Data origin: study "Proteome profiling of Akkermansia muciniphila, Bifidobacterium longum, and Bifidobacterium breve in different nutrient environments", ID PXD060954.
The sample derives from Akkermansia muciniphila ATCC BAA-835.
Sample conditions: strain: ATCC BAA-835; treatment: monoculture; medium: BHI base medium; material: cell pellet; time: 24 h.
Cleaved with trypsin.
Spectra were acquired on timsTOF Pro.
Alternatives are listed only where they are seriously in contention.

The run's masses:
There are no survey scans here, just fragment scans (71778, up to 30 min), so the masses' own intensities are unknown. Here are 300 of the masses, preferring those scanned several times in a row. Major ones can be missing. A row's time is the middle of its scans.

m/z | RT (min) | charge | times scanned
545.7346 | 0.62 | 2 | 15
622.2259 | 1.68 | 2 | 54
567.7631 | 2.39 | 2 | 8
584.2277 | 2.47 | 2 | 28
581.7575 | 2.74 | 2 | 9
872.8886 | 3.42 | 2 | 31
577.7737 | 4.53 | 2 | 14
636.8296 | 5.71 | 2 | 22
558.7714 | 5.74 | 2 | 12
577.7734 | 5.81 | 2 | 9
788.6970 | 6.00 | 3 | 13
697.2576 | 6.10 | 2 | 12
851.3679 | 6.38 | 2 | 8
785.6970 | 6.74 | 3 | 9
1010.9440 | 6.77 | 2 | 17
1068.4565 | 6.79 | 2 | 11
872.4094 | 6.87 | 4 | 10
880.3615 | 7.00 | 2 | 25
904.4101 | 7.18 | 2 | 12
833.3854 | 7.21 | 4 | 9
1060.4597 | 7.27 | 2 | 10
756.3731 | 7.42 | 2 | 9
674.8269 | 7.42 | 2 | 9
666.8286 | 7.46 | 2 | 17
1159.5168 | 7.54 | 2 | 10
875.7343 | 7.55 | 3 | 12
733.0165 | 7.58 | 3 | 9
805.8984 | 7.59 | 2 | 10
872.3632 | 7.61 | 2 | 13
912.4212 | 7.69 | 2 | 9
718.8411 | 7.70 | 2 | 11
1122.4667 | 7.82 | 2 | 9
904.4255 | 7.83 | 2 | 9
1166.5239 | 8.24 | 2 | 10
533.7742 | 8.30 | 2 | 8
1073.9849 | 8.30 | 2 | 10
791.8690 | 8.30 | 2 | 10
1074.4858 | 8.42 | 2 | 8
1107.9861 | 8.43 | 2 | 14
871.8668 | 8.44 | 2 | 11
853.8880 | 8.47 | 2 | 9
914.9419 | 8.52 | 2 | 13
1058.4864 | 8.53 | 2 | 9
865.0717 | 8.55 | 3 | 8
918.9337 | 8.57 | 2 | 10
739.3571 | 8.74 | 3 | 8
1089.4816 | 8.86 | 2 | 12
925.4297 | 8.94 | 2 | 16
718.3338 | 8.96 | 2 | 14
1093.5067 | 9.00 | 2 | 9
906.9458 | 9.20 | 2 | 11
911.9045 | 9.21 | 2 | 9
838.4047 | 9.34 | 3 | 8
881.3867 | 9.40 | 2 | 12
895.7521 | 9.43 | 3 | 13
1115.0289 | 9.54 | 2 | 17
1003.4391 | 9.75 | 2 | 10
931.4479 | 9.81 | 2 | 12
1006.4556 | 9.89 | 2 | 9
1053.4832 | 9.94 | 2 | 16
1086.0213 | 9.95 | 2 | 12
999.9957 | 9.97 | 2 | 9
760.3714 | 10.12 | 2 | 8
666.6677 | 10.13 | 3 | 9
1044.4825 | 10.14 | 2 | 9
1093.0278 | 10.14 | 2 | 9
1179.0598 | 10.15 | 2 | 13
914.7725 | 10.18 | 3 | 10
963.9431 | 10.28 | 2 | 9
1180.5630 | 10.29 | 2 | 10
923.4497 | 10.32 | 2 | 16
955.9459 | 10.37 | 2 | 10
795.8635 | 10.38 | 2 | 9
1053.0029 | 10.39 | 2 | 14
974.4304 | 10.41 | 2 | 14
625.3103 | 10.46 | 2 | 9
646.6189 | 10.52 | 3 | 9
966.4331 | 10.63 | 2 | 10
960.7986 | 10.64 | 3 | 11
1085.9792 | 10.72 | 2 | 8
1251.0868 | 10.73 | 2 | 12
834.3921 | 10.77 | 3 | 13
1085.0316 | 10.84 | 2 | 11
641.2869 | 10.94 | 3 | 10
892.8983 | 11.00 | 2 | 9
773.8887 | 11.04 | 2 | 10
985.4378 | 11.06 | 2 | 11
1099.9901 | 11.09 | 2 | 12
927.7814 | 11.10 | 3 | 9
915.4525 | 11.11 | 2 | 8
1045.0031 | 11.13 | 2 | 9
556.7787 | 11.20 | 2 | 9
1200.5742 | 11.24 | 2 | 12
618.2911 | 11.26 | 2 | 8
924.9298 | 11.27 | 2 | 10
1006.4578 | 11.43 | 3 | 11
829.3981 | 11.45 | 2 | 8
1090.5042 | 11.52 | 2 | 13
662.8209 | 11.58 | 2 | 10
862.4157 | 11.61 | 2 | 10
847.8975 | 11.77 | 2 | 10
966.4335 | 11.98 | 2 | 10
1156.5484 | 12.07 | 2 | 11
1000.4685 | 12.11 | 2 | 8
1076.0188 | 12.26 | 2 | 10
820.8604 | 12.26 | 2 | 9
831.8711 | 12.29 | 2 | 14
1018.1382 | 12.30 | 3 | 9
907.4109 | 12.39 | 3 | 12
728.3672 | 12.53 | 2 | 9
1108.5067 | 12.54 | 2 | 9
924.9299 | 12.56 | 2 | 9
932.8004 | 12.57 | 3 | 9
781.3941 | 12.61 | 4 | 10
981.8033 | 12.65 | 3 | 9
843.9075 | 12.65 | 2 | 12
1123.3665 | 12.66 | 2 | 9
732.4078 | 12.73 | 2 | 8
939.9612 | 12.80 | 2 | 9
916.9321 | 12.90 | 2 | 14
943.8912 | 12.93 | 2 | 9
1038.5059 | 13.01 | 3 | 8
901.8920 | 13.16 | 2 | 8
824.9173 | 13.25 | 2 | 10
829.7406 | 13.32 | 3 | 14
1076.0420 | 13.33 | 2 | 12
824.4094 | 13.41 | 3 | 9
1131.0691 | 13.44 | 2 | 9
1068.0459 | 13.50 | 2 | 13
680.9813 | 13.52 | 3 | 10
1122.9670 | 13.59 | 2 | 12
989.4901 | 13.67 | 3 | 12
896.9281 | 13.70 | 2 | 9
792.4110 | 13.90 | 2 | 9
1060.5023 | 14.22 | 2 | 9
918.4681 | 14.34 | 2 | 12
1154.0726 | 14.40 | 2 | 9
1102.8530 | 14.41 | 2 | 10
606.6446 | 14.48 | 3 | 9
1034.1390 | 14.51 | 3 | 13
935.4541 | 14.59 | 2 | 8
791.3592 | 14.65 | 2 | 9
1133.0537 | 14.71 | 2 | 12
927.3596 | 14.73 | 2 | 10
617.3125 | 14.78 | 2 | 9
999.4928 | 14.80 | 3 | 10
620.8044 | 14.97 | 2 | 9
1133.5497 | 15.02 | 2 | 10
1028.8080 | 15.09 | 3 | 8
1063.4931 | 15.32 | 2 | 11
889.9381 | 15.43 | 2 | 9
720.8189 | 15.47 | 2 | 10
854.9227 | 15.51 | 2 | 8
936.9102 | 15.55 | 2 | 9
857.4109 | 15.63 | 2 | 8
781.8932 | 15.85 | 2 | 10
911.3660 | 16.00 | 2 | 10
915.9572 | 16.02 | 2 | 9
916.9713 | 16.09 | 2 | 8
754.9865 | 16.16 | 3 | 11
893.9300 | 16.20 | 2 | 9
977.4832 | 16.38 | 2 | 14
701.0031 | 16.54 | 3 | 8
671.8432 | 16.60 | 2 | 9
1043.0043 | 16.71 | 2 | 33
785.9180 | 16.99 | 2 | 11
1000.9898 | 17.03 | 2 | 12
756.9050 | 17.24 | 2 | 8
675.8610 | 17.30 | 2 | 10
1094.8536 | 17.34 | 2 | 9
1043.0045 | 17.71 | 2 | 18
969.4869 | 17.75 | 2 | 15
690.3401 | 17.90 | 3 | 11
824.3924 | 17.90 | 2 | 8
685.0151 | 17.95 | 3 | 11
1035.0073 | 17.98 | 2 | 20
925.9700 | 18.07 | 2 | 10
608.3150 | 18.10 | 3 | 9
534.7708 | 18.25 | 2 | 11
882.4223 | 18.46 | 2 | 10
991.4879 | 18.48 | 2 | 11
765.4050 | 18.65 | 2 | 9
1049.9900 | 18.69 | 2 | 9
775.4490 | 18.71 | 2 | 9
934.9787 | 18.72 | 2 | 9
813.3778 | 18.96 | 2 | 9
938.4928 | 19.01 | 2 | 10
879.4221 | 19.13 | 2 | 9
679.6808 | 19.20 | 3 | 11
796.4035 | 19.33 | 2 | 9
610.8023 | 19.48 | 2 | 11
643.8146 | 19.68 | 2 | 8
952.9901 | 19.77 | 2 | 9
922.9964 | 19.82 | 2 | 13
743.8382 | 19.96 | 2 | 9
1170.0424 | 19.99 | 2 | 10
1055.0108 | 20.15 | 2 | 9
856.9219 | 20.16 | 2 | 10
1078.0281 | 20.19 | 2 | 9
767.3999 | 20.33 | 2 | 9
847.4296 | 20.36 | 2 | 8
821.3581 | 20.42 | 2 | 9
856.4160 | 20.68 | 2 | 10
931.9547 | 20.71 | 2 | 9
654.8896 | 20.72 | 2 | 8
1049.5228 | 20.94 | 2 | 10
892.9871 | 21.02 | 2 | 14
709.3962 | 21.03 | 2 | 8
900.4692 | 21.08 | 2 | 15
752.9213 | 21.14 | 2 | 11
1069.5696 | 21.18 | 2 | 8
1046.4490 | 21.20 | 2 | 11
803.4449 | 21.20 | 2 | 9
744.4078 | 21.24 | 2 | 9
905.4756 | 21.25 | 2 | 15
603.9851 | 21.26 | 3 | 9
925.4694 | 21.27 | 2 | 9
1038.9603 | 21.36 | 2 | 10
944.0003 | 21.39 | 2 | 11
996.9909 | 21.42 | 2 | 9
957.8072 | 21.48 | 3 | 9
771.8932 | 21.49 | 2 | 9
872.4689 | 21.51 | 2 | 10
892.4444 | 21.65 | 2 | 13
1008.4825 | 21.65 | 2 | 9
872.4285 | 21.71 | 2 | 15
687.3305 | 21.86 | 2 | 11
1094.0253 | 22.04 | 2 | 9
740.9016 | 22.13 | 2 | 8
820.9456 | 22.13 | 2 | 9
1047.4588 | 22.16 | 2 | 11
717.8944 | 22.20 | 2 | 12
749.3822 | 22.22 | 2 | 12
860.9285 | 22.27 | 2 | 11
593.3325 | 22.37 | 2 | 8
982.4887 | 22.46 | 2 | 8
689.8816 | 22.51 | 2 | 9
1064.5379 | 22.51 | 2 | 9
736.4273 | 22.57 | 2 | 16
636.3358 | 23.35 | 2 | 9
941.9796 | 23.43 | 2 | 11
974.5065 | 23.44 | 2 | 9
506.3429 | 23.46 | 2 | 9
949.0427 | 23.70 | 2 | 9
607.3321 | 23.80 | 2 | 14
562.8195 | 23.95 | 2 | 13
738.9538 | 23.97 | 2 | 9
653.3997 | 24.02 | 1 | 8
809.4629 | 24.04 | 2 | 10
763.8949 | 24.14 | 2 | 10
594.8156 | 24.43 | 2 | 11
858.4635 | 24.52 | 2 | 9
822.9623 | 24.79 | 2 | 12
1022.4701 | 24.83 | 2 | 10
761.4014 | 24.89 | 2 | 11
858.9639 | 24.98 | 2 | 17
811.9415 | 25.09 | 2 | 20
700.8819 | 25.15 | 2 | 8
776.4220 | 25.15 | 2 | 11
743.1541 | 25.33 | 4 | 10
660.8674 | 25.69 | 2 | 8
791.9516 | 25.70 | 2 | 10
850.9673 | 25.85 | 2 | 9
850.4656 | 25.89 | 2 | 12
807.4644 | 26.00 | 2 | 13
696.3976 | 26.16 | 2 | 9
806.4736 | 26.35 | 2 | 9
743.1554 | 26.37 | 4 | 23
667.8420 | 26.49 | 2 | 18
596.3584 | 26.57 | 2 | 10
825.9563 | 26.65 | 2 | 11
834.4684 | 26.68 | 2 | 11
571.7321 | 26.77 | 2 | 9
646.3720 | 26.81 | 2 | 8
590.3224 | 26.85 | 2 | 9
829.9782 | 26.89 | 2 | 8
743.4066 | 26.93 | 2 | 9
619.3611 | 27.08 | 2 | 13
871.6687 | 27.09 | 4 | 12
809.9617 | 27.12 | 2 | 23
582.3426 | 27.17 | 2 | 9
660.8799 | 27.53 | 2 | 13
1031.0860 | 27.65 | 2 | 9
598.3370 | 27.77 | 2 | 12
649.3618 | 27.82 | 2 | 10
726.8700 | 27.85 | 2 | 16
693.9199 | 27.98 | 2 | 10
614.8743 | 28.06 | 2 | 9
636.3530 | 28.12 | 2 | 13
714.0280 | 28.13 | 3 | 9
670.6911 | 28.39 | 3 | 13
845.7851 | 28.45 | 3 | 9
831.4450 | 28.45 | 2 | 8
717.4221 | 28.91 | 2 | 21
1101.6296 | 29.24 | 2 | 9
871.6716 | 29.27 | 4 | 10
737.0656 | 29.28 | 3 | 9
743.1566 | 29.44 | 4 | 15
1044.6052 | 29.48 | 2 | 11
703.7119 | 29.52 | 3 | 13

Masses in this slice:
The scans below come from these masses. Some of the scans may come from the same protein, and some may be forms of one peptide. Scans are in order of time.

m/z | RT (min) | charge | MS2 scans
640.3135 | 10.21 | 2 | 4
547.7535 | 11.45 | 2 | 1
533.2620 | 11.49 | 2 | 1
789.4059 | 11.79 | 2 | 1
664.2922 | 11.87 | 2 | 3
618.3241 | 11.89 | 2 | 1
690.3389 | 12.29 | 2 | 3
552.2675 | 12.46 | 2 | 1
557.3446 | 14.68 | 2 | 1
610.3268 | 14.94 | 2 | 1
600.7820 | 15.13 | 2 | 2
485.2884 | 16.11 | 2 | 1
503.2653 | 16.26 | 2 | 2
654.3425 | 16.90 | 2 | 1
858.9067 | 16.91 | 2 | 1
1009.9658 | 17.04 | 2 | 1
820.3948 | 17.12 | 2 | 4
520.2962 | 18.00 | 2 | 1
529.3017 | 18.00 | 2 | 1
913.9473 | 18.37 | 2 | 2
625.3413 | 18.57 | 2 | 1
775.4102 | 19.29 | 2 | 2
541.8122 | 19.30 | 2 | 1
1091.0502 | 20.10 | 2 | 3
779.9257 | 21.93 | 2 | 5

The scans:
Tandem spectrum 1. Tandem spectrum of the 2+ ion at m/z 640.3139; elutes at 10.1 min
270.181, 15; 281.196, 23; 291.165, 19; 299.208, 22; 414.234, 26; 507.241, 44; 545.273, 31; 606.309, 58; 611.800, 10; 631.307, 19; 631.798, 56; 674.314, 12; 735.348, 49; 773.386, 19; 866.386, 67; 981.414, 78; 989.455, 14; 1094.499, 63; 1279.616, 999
Possible peptides:
  GKIDMEVTDSGK (high)
Peak identities:
  291.165 y3
  507.241 y5
  606.309 y6
  735.348 y7
  866.386 y8
  981.414 y9
  1094.499 y10
  611.800 y11^2
  299.208 b3
  414.234 b4
  545.273 b5
  674.314 b6
  773.386 b7
  989.455 b9
  281.196 b3-H2O
  631.307 precursor-H2O^2
  631.798 precursor-NH3^2
  1279.616 precursor

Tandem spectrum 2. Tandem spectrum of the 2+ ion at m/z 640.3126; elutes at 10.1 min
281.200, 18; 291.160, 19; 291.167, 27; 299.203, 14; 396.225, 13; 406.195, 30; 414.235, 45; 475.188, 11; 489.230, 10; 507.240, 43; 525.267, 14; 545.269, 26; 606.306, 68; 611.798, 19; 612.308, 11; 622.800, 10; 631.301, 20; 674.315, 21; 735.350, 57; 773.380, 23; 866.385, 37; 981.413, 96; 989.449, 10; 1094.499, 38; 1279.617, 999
The same precursor as scan 1 and at about the same time. The peaks in common include that scan's y3, y5, y6, y7, y8, y9, y10 and y11^2.
Possible peptides:
  GKIDMEVTDSGK (high)
Peak identities:
  291.167 y3
  406.195 y4
  507.240 y5
  606.306 y6
  735.350 y7
  866.385 y8
  981.413 y9
  1094.499 y10
  611.798 y11^2
  299.203 b3
  414.235 b4
  545.269 b5
  674.315 b6
  773.380 b7
  989.449 b9
  489.230 y5-H2O
  281.200 b3-H2O
  396.225 b4-H2O
  631.301 precursor-H2O^2
  1279.617 precursor

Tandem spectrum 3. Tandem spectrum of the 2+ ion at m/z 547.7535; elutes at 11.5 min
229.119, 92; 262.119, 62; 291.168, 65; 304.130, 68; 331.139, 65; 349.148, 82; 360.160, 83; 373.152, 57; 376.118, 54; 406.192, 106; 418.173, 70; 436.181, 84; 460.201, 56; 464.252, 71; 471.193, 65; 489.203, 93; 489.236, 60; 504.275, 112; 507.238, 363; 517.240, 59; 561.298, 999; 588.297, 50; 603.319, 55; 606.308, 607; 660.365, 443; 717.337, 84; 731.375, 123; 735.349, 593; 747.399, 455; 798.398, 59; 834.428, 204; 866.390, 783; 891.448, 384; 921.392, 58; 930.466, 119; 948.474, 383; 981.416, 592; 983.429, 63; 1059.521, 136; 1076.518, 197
Against scan 2, this peptide measures about 185.12 Da lighter. Recurring here: scan 2's y3, y4, y5, y6, y7, y8 and y9. Moved by the same mass: scan 2's b4 to 229.119 (b2 here), b5 to 360.160 (b3 here), b6 to 489.203 (b4 here).
Possible peptides:
  IDMEVTDSGK (high)
Peak identities:
  291.168 y3
  406.192 y4
  507.238 y5
  606.308 y6
  735.349 y7
  866.390 y8
  981.416 y9
  229.119 b2
  360.160 b3
  489.203 b4
  489.236 y5-H2O
  588.297 y6-H2O
  717.337 y7-H2O
  471.193 b4-H2O
  376.118 int(DME)
Further peaks fit a co-eluting peptide: FGGSSVGTIDR/2 at m/z 548.27, with b3 262.119, b4 349.148, b5 436.181, y4 504.275, y5 561.298, y6 660.365, y7 747.399, y8 834.428, y9 891.448, y10 948.474

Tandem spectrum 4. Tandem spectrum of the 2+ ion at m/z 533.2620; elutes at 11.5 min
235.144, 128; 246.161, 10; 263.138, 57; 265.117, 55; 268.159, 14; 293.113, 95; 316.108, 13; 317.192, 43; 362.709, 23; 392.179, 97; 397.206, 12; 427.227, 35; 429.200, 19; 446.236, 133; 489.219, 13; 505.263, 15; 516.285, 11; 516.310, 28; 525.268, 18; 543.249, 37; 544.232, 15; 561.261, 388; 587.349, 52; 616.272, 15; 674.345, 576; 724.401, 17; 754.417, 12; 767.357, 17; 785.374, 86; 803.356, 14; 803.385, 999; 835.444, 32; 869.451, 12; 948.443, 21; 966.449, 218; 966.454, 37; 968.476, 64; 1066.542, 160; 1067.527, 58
Possible peptides:
  VYEIDEAAR (high)
Peak identities:
  317.192 y3
  446.236 y4
  561.261 y5
  674.345 y6
  803.385 y7
  966.454 y8
  263.138 b2
  392.179 b3
  505.263 b4
  543.249 y5-H2O
  544.232 y5-NH3
  785.374 y7-H2O
  948.443 y8-H2O
  235.144 a2
  265.117 int(YE-CO)
  293.113 int(YE)
  429.200 int(IDEA)

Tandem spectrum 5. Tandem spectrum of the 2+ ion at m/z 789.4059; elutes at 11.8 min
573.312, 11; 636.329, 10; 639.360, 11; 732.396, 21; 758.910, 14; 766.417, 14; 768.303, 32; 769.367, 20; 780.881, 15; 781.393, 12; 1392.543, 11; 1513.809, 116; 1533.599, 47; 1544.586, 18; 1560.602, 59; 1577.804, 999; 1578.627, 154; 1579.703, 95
Possible peptides:
  DARPQVVM(ox)NQLYK (low)
Peak identities:
  766.417 b7
  780.881 precursor-NH3^2
  1577.804 precursor

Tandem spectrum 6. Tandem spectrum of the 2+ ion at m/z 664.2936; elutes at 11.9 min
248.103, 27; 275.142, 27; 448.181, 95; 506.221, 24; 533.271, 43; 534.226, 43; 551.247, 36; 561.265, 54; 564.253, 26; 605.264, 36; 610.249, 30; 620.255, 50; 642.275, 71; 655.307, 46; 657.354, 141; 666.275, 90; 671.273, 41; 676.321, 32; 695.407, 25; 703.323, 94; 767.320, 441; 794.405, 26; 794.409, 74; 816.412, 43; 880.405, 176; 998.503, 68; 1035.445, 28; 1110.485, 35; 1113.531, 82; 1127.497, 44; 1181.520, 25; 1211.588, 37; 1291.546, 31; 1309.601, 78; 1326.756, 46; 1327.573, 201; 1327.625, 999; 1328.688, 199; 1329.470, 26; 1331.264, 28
Possible peptides: unidentified
Several fragments fit a peptide of similar m/z: DVDGFHPENVAK/2 at m/z 664.32, with y6 657.354, y9 998.503, b10 1110.485, y10 1113.531, b11 1181.520

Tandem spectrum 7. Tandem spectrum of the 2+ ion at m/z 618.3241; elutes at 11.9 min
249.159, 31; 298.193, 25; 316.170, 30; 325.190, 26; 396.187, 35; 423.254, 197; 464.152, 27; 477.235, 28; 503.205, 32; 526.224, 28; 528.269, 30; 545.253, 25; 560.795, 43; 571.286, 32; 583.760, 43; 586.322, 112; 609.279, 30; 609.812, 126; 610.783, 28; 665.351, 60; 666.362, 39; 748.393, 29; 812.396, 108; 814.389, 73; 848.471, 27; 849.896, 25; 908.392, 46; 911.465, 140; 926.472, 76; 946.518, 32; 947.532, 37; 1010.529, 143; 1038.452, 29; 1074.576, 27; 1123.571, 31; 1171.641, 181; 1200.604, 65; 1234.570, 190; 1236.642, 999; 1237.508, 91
Possible peptides:
  PQVVM(ox)NQLYK (high)
Peak identities:
  423.254 y3
  665.351 y5
  812.396 y6
  911.465 y7
  1010.529 y8
  325.190 b3
  571.286 b5
  926.472 b8
  748.393 y6-CH4SO
  586.322 precursor-CH4SO^2
  609.812 precursor-NH3^2

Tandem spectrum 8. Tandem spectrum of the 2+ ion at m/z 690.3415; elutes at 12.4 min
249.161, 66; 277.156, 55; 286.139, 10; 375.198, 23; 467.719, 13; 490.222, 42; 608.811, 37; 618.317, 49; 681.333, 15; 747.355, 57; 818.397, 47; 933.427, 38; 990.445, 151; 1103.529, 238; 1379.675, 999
Possible peptides:
  YLLGDAEKDAER (high)
Peak identities:
  375.198 y3
  490.222 y4
  618.317 y5
  747.355 y6
  818.397 y7
  933.427 y8
  990.445 y9
  1103.529 y10
  608.811 y11^2
  277.156 b2
  249.161 a2
  681.333 precursor-H2O^2
  1379.675 precursor
  286.139 int(LGD)

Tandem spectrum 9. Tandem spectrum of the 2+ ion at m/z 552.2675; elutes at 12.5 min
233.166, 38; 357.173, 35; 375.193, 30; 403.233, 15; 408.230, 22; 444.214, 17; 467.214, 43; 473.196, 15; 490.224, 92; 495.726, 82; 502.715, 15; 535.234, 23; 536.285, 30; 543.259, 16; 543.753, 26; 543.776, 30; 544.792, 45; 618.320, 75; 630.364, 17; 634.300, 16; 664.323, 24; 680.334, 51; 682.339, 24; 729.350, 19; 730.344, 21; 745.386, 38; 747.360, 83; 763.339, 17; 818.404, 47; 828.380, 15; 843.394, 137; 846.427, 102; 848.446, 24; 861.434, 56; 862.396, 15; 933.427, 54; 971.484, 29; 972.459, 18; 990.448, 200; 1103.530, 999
Relative to scan 8, this peptide measures about 276.15 Da lighter. The peaks in common include that scan's y3, y4, y5, y6, y7, y8 and y9.
Possible peptides:
  LGDAEKDAER (high)
Peak identities:
  375.193 y3
  490.224 y4
  618.320 y5
  747.360 y6
  818.404 y7
  933.427 y8
  467.214 y8^2
  990.448 y9
  495.726 y9^2
  357.173 b4
  729.350 b7
  473.196 y4-NH3
  730.344 y6-NH3
  543.259 precursor-H2O^2
  543.753 precursor-NH3^2
  1103.530 precursor

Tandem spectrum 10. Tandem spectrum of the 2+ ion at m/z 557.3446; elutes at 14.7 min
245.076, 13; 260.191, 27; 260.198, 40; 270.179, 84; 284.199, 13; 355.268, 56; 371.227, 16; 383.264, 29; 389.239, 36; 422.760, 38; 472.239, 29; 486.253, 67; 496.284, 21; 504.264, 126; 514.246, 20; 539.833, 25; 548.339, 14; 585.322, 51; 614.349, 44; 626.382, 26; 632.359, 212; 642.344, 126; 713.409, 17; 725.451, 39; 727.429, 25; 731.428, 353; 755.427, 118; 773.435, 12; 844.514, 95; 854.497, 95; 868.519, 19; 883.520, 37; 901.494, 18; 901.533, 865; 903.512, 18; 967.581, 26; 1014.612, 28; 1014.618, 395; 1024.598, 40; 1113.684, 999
Possible peptides:
  VLGIVKDELK (high)
Peak identities:
  260.198 y2
  389.239 y3
  504.264 y4
  632.359 y5
  731.428 y6
  844.514 y7
  422.760 y7^2
  901.533 y8
  1014.618 y9
  270.179 b3
  383.264 b4
  725.451 b7
  854.497 b8
  967.581 b9
  371.227 y3-H2O
  486.253 y4-H2O
  614.349 y5-H2O
  883.520 y8-H2O
  355.268 a4
  548.339 precursor-H2O^2
  1113.684 precursor
  245.076 int(DE)
  472.239 int(VKDE)

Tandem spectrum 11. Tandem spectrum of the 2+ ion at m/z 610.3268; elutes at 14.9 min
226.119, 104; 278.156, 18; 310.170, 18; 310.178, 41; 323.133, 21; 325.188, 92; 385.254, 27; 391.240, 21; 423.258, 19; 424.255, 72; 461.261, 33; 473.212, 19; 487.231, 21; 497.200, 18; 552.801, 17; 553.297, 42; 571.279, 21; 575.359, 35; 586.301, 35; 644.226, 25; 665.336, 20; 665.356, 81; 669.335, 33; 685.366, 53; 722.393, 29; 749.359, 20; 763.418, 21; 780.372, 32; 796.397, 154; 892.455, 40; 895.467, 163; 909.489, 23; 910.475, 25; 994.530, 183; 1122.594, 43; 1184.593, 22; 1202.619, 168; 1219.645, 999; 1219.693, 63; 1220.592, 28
Relative to scan 7, the neutral mass is about 15.99 Da lighter. The peaks in common include scan 7's b3, y3 and y5. Moved by the same mass: scan 7's b8 to 910.475, y6 to 796.397, y7 to 895.467, y8 to 994.530.
Possible peptides:
  PQVVMNQLYK (high)
Peak identities:
  310.178 y2
  423.258 y3
  665.356 y5
  796.397 y6
  895.467 y7
  994.530 y8
  1122.594 y9
  226.119 b2
  325.188 b3
  424.255 b4
  669.335 b6
  910.475 b8
  553.297 y9-NH3^2
  780.372 b7-NH3
  892.455 b8-H2O
  1219.645 precursor
  487.231 int(MNQL)

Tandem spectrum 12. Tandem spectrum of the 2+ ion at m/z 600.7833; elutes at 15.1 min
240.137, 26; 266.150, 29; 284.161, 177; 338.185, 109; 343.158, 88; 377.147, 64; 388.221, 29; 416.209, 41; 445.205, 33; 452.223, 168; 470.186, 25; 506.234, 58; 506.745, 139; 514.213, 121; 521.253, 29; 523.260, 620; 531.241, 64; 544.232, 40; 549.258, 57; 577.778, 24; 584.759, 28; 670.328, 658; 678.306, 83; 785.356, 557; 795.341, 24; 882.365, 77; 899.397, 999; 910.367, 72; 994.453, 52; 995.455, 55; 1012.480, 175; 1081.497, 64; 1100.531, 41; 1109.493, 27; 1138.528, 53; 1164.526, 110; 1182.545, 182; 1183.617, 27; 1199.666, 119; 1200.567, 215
Possible peptides:
  TSLNDFANYR (high)
Peak identities:
  338.185 y2
  452.223 y3
  523.260 y4
  670.328 y5
  785.356 y6
  899.397 y7
  1012.480 y8
  506.745 y8^2
  416.209 b4
  531.241 b5
  678.306 b6
  506.234 y4-NH3
  882.365 y7-NH3
  995.455 y8-NH3
  1081.497 y9-H2O
  284.161 b3-H2O
  514.213 b5-NH3
  388.221 a4
  1200.567 precursor
  343.158 int(LND)
  377.147 int(NDF)

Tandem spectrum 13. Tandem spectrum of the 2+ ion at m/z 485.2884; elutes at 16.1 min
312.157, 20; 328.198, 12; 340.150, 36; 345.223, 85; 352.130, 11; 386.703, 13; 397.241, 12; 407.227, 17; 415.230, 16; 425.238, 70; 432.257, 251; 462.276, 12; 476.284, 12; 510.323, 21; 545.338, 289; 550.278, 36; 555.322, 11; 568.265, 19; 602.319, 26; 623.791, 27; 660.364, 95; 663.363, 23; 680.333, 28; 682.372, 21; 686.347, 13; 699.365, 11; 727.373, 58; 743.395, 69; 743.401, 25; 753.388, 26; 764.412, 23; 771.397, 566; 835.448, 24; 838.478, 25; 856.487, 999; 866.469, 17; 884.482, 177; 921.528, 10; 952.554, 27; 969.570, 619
Possible peptides:
  ILT(-h2o)DISGIR (fairly high)
Peak identities:
  345.223 y3
  432.257 y4
  545.338 y5
  660.364 y6
  743.401 y7
  856.487 y8
  425.238 b4
  682.372 b7
  328.198 y3-NH3
  415.230 y4-NH3
  838.478 y8-H2O
  407.227 b4-H2O
  397.241 a4
  476.284 precursor-H2O^2
  969.570 precursor

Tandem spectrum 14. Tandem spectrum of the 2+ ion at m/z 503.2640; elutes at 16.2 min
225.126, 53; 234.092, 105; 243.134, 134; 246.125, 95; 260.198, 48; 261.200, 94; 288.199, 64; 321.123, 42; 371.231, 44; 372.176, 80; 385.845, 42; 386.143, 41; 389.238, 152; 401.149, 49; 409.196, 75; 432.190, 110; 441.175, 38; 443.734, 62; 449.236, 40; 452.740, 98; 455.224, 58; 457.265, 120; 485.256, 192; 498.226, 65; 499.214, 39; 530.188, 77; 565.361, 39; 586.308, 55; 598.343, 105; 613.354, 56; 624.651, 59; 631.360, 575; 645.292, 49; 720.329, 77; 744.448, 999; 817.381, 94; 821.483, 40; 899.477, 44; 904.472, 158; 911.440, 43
Possible peptides:
  TC(cam)IEIELK (fairly high)
Peak identities:
  260.198 y2
  389.238 y3
  631.360 y5
  744.448 y6
  904.472 y7
  452.740 y7^2
  371.231 y3-H2O
  613.354 y5-H2O
  443.734 y7-H2O^2
  234.092 a2
  243.134 int(IE)
  372.176 int(EIE)
  485.256 int(IEIE)

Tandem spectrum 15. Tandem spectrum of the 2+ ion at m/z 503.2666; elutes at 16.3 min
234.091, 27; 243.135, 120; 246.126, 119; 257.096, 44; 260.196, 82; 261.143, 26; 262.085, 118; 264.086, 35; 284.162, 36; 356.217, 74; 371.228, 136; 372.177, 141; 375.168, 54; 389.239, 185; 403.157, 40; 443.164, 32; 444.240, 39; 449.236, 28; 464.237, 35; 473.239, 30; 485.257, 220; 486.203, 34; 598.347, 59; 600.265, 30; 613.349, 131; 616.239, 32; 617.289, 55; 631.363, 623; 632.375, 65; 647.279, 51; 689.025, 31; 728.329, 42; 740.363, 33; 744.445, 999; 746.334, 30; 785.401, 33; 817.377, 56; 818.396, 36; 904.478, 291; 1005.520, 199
Same precursor as scan 14 and at about the same time. The peaks in common include that scan's y2, y3, y5, y6 and y7.
Possible peptides:
  TC(cam)IEIELK (high)
Peak identities:
  260.196 y2
  389.239 y3
  631.363 y5
  744.445 y6
  904.478 y7
  262.085 b2
  375.168 b3
  617.289 b5
  746.334 b6
  371.228 y3-H2O
  613.349 y5-H2O
  486.203 b4-H2O
  728.329 b6-H2O
  234.091 a2
  1005.520 precursor
  243.135 int(IE)
  356.217 int(IEI)
  372.177 int(EIE)
  485.257 int(IEIE)

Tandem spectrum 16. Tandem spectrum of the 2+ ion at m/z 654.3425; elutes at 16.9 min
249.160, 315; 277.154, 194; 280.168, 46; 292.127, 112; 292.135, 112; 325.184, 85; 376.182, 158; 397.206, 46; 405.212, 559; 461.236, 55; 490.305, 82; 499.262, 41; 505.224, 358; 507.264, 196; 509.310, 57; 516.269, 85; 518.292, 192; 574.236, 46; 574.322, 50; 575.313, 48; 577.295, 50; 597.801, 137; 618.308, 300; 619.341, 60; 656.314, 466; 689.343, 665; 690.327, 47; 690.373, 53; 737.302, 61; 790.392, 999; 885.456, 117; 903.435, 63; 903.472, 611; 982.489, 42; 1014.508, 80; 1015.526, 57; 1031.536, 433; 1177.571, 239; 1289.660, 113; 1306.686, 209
Possible peptides:
  LYQLTALENDK (high)
Peak identities:
  376.182 y3
  505.224 y4
  618.308 y5
  689.343 y6
  790.392 y7
  903.472 y8
  1031.536 y9
  516.269 y9^2
  597.801 y10^2
  277.154 b2
  405.212 b3
  518.292 b4
  619.341 b5
  690.373 b6
  885.456 y8-H2O
  1014.508 y9-NH3
  507.264 y9-H2O^2
  1177.571 y10-NH3
  249.160 a2
  292.127 int(YQ)

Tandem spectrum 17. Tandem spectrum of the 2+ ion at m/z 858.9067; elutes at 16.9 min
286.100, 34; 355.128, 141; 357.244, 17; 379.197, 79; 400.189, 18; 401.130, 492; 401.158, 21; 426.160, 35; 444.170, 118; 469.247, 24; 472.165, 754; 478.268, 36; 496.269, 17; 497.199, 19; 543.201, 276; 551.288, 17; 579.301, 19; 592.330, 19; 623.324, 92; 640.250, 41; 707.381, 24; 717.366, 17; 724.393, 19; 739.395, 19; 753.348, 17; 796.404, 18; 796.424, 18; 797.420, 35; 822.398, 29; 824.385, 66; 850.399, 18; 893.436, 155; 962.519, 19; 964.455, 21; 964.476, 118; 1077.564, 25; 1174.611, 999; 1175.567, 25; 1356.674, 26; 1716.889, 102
Possible peptides: unidentified

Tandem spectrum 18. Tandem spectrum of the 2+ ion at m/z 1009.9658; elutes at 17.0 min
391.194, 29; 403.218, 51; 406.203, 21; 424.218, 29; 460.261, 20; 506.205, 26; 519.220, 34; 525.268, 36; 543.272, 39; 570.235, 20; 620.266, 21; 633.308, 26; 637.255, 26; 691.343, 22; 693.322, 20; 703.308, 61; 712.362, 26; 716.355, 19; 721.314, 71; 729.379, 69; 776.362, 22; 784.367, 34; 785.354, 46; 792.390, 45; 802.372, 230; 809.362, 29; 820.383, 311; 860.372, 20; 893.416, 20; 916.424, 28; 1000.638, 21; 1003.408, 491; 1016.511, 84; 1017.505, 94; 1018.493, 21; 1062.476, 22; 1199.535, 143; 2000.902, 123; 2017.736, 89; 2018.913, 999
Possible peptides:
  TSITGTC(cam)VPVPGPDMDTDR (fairly high)
Peak identities:
  391.194 y3
  637.255 y5
  1003.408 y9
  1199.535 y11
  403.218 b4
  721.314 b7
  820.383 b8
  1016.511 b10
  543.272 b6-H2O
  703.308 b7-H2O
  802.372 b8-H2O
  693.322 a7
  792.390 a8
  2018.913 precursor
  1017.505 b10 iso1

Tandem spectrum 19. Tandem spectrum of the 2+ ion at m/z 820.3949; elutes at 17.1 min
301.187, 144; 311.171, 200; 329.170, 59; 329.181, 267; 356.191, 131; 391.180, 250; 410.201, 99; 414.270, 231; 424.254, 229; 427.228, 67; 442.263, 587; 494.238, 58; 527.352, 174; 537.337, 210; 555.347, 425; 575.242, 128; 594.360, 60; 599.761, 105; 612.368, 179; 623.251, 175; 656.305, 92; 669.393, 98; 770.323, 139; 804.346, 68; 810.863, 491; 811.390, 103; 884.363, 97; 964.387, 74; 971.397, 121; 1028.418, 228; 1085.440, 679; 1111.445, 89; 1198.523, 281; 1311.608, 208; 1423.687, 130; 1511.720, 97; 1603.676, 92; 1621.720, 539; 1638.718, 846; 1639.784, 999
Possible peptides:
  GASIILGGSNFGC(cam)GSSR (high)
Peak identities:
  623.251 y6
  770.323 y7
  884.363 y8
  971.397 y9
  1028.418 y10
  1085.440 y11
  1198.523 y12
  599.761 y12^2
  1311.608 y13
  656.305 y13^2
  1511.720 y15
  329.181 b4
  442.263 b5
  555.347 b6
  612.368 b7
  669.393 b8
  311.171 b4-H2O
  424.254 b5-H2O
  537.337 b6-H2O
  594.360 b7-H2O
  301.187 a4
  414.270 a5
  527.352 a6
  811.390 precursor-H2O^2
  1639.784 precursor

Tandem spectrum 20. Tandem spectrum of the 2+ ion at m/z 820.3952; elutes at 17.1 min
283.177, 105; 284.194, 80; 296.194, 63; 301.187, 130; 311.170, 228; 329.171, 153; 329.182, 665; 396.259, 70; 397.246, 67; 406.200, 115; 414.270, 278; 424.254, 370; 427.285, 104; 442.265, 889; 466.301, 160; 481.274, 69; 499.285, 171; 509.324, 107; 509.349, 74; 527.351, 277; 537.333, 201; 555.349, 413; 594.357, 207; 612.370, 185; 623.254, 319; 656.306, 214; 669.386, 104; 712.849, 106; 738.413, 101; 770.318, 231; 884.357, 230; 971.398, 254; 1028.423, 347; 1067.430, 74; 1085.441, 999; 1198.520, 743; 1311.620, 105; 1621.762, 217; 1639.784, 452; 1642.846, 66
The same precursor as scan 19 and at about the same time. Recurring here: that scan's y7, y8, y9, y10, y11, y12, y13 and y13^2.
Possible peptides:
  GASIILGGSNFGC(cam)GSSR (high)
Peak identities:
  406.200 y4
  623.254 y6
  770.318 y7
  884.357 y8
  971.398 y9
  1028.423 y10
  1085.441 y11
  1198.520 y12
  1311.620 y13
  656.306 y13^2
  712.849 y14^2
  329.182 b4
  442.265 b5
  555.349 b6
  612.370 b7
  669.386 b8
  1067.430 y11-H2O
  311.170 b4-H2O
  424.254 b5-H2O
  537.333 b6-H2O
  594.357 b7-H2O
  738.413 b9-H2O
  301.187 a4
  414.270 a5
  527.351 a6
  1639.784 precursor
  284.194 int(ILG)

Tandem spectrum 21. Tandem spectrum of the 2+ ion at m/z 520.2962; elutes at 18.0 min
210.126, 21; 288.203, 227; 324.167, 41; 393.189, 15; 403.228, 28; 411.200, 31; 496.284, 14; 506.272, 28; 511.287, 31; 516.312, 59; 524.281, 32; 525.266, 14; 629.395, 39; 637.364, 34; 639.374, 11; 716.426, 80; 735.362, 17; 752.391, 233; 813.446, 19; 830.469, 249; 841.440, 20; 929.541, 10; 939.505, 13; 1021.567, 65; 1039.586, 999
Possible peptides: unassigned

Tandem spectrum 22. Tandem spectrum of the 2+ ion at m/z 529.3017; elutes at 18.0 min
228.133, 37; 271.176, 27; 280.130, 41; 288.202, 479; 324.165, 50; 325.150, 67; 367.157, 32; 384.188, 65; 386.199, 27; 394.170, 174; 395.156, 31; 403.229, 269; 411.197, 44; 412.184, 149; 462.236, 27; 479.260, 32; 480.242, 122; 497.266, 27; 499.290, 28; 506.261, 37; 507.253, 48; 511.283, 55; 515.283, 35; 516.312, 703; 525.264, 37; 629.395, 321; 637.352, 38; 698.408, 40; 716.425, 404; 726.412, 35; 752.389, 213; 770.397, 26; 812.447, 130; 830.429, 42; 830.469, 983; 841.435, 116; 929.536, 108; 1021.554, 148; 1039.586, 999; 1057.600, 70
Possible peptides:
  QVNSILDLR (high)
Peak identities:
  288.202 y2
  403.229 y3
  516.312 y4
  629.395 y5
  716.425 y6
  830.469 y7
  929.536 y8
  228.133 b2
  770.397 b7
  271.176 y2-NH3
  386.199 y3-NH3
  499.290 y4-NH3
  698.408 y6-H2O
  324.165 b3-H2O
  325.150 b3-NH3
  411.197 b4-H2O
  412.184 b4-NH3
  525.264 b5-NH3
  752.389 b7-H2O
  1057.600 precursor

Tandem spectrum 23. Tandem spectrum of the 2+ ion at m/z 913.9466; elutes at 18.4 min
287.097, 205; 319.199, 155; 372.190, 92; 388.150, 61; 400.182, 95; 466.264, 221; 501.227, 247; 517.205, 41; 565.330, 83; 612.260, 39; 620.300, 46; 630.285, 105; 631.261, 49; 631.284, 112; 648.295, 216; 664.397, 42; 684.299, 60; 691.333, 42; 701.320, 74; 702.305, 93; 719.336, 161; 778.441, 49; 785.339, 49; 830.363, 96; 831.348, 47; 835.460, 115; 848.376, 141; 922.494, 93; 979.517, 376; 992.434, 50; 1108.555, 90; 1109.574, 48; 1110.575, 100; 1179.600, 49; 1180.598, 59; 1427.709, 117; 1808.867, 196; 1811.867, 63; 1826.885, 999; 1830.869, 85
Possible peptides:
  GNDITFAEGSGNVVFATK (high)
Peak identities:
  319.199 y3
  466.264 y4
  565.330 y5
  664.397 y6
  778.441 y7
  835.460 y8
  922.494 y9
  979.517 y10
  1108.555 y11
  1179.600 y12
  1427.709 y14
  287.097 b3
  400.182 b4
  501.227 b5
  648.295 b6
  719.336 b7
  848.376 b8
  992.434 b10
  630.285 b6-H2O
  631.261 b6-NH3
  701.320 b7-H2O
  702.305 b7-NH3
  830.363 b8-H2O
  831.348 b8-NH3
  620.300 a6
  691.333 a7
  1826.885 precursor
  1180.598 y12 iso1

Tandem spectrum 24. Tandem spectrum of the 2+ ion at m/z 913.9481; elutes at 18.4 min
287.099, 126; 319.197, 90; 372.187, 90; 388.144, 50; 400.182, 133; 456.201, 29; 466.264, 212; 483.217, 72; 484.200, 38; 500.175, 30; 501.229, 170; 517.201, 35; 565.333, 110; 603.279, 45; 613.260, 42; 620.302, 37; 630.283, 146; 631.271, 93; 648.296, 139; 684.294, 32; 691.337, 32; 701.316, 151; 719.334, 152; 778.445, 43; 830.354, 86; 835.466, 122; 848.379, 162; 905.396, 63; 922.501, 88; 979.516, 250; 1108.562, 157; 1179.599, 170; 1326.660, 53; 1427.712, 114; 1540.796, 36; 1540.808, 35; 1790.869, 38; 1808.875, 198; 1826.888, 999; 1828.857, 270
The same precursor as scan 23 and at about the same time. Shared peaks include that scan's y5, y7, y8, y9, y10, y11, y12 and y14.
Possible peptides:
  GNDITFAEGSGNVVFATK (high)
Peak identities:
  319.197 y3
  466.264 y4
  565.333 y5
  778.445 y7
  835.466 y8
  922.501 y9
  979.516 y10
  1108.562 y11
  1179.599 y12
  1326.660 y13
  1427.712 y14
  1540.796 y15
  287.099 b3
  400.182 b4
  501.229 b5
  648.296 b6
  719.334 b7
  848.379 b8
  905.396 b9
  483.217 b5-H2O
  484.200 b5-NH3
  630.283 b6-H2O
  631.271 b6-NH3
  701.316 b7-H2O
  372.187 a4
  620.302 a6
  691.337 a7
  1826.888 precursor

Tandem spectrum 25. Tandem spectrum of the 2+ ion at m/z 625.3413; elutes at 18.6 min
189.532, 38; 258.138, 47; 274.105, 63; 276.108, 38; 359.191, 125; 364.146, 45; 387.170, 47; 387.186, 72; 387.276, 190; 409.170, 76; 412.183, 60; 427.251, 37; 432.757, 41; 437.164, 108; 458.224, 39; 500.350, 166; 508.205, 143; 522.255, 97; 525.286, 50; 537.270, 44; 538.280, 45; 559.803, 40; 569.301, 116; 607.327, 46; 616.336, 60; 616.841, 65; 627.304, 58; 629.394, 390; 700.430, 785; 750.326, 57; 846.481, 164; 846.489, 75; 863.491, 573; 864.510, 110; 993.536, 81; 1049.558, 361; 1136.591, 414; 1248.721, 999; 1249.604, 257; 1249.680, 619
Possible peptides:
  ISGEYAELLVR (high)
Peak identities:
  387.276 y3
  500.350 y4
  629.394 y5
  700.430 y6
  863.491 y7
  1049.558 y9
  525.286 y9^2
  1136.591 y10
  387.186 b4
  750.326 b7
  359.191 a4
  616.336 precursor-H2O^2
  1249.680 precursor
  364.146 int(EYA)
  427.251 int(AELL)
  437.164 int(SGEY)
  616.841 precursor-H2O^2 iso1

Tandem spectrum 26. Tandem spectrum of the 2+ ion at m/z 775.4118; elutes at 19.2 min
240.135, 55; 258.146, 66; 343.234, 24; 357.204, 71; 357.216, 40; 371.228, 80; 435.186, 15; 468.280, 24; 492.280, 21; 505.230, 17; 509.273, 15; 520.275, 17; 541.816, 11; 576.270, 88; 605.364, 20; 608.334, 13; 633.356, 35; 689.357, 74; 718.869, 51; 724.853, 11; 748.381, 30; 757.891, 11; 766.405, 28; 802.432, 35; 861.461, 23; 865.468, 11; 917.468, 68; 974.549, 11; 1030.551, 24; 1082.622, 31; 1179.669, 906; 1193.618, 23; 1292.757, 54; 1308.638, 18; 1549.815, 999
Possible peptides:
  IKDYLDILANESR (high)
Peak identities:
  505.230 y4
  576.270 y5
  689.357 y6
  802.432 y7
  917.468 y8
  1030.551 y9
  1193.618 y10
  1308.638 y11
  718.869 y12^2
  357.216 b3
  520.275 b4
  633.356 b5
  748.381 b6
  861.461 b7
  974.549 b8
  492.280 a4
  605.364 a5
  766.405 precursor-H2O^2
  1549.815 precursor
Further peaks fit a co-eluting peptide: GTVIPPNSLVLGSPAK/2 at m/z 775.45, with b4 371.228, b5 468.280, y12 1179.669, y13 1292.757

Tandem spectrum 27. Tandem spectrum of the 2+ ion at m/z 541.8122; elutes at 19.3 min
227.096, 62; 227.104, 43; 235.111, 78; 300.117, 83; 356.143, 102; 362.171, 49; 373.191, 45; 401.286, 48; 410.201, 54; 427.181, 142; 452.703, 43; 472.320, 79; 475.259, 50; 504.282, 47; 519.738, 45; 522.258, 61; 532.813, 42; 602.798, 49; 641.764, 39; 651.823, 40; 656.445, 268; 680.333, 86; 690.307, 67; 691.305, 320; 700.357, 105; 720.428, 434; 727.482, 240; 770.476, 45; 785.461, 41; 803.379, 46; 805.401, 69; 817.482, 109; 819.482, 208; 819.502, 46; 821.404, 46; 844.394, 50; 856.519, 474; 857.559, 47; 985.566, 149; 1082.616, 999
Possible peptides:
  PEEAIAAILR (high)
Peak identities:
  401.286 y3
  472.320 y4
  656.445 y6
  727.482 y7
  856.519 y8
  985.566 y9
  227.104 b2
  356.143 b3
  427.181 b4
  522.258 b5-H2O
  532.813 precursor-H2O^2
  1082.616 precursor

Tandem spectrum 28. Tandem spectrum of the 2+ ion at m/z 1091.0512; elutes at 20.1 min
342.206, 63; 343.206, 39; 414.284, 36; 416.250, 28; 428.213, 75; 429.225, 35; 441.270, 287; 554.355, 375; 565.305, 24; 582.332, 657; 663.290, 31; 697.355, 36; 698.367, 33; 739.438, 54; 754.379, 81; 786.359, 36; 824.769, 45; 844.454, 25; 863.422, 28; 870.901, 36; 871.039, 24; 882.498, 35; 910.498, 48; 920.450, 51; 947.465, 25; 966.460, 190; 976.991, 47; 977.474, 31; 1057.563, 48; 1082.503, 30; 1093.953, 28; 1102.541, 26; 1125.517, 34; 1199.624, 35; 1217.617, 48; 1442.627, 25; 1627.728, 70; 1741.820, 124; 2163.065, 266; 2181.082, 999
Possible peptides:
  DILVIGQGNFGTPDGDPPAAAR (high)
Peak identities:
  582.332 y6
  697.355 y7
  754.379 y8
  966.460 y10
  1627.728 y17
  920.450 y19^2
  976.991 y20^2
  342.206 b3
  441.270 b4
  554.355 b5
  739.438 b7
  910.498 b9
  1057.563 b10
  565.305 y6-NH3
  882.498 a9
  2181.082 precursor

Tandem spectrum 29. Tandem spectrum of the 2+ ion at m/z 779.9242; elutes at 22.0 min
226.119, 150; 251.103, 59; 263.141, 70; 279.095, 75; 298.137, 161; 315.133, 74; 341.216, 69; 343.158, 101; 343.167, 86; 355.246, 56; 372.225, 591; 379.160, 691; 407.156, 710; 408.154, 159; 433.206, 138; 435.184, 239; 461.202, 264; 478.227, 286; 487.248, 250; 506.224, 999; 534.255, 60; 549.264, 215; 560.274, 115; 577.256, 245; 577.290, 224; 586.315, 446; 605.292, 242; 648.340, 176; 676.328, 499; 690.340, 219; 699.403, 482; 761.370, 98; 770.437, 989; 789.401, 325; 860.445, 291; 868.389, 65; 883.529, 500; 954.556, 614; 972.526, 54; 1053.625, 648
Possible peptides:
  AGDYVVALAIVDPQK (high)
Peak identities:
  372.225 y3
  487.248 y4
  586.315 y5
  699.403 y6
  770.437 y7
  883.529 y8
  954.556 y9
  1053.625 y10
  407.156 b4
  506.224 b5
  605.292 b6
  676.328 b7
  789.401 b8
  860.445 b9
  379.160 a4
  478.227 a5
  226.119 int(PQ)
  251.103 int(DY-CO)
  263.141 int(YV)
  279.095 int(DY)
  435.184 int(GDYV)

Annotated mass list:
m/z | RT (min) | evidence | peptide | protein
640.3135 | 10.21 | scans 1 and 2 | GKIDMEVTDSGK | DNA topoisomerase (ATP-hydrolyzing) (B2URM6)
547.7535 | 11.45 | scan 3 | IDMEVTDSGK | DNA topoisomerase (ATP-hydrolyzing) (B2URM6)
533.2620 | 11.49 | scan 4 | VYEIDEAAR | DNA topoisomerase (ATP-hydrolyzing) (B2URM6)
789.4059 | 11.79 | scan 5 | DARPQVVM(ox)NQLYK (uncertain) | DNA topoisomerase (ATP-hydrolyzing) (B2URM6), if the peptide is right
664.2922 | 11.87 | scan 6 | unknown | -
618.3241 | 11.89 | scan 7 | PQVVM(ox)NQLYK | DNA topoisomerase (ATP-hydrolyzing) (B2URM6)
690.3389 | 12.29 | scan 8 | YLLGDAEKDAER | DNA topoisomerase (ATP-hydrolyzing) (B2URM6)
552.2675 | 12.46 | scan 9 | LGDAEKDAER | DNA topoisomerase (ATP-hydrolyzing) (B2URM6)
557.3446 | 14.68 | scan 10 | VLGIVKDELK | DNA topoisomerase (ATP-hydrolyzing) (B2URM6)
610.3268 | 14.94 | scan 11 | PQVVMNQLYK | DNA topoisomerase (ATP-hydrolyzing) (B2URM6)
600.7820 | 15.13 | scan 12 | TSLNDFANYR | DNA topoisomerase (ATP-hydrolyzing) (B2URM6)
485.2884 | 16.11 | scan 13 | ILT(-h2o)DISGIR | DNA topoisomerase (ATP-hydrolyzing) (B2URM6)
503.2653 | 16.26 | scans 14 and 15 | TC(cam)IEIELK | DNA topoisomerase (ATP-hydrolyzing) (B2URM6)
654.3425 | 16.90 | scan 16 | LYQLTALENDK | DNA topoisomerase (ATP-hydrolyzing) (B2URM6)
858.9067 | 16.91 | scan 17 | unknown | -
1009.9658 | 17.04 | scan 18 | TSITGTC(cam)VPVPGPDMDTDR | 3-isopropylmalate dehydratase (B2UPW9)
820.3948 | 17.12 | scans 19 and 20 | GASIILGGSNFGC(cam)GSSR | 3-isopropylmalate dehydratase (B2UPW9)
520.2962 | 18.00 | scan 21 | unknown | -
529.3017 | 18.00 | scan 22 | QVNSILDLR | DNA topoisomerase (ATP-hydrolyzing) (B2URM6)
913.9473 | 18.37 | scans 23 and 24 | GNDITFAEGSGNVVFATK | DNA topoisomerase (ATP-hydrolyzing) (B2URM6)
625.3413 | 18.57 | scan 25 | ISGEYAELLVR | DNA topoisomerase (ATP-hydrolyzing) (B2URM6)
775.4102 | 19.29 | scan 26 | IKDYLDILANESR | DNA topoisomerase (ATP-hydrolyzing) (B2URM6)
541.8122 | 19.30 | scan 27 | PEEAIAAILR | DNA topoisomerase (ATP-hydrolyzing) (B2URM6)
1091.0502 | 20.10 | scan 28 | DILVIGQGNFGTPDGDPPAAAR | DNA topoisomerase (ATP-hydrolyzing) (B2URM6)
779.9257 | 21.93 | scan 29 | AGDYVVALAIVDPQK | DNA topoisomerase (ATP-hydrolyzing) (B2URM6)

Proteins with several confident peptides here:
- Scans 1, 2, 3, 4, 7, 8, 9, 10, 11, 12, 13, 14, 15, 16, 22, 23, 24, 25, 26, 27, 28 and 29: 18 peptides of DNA topoisomerase (ATP-hydrolyzing) (Amuc_1286, B2URM6). These scans cover residues 98-119, 242-253, 282-290, 297-304, 309-318, 364-375, 440-493, 596-604, 619-628, 637-654, 661-670 and 731-745 of its 873 residues. Scan 5 may belong here too.
- Scans 18, 19 and 20: 2 peptides of 3-isopropylmalate dehydratase (Amuc_0667, B2UPW9). These scans cover residues 7-25 and 68-84 of its 202 residues.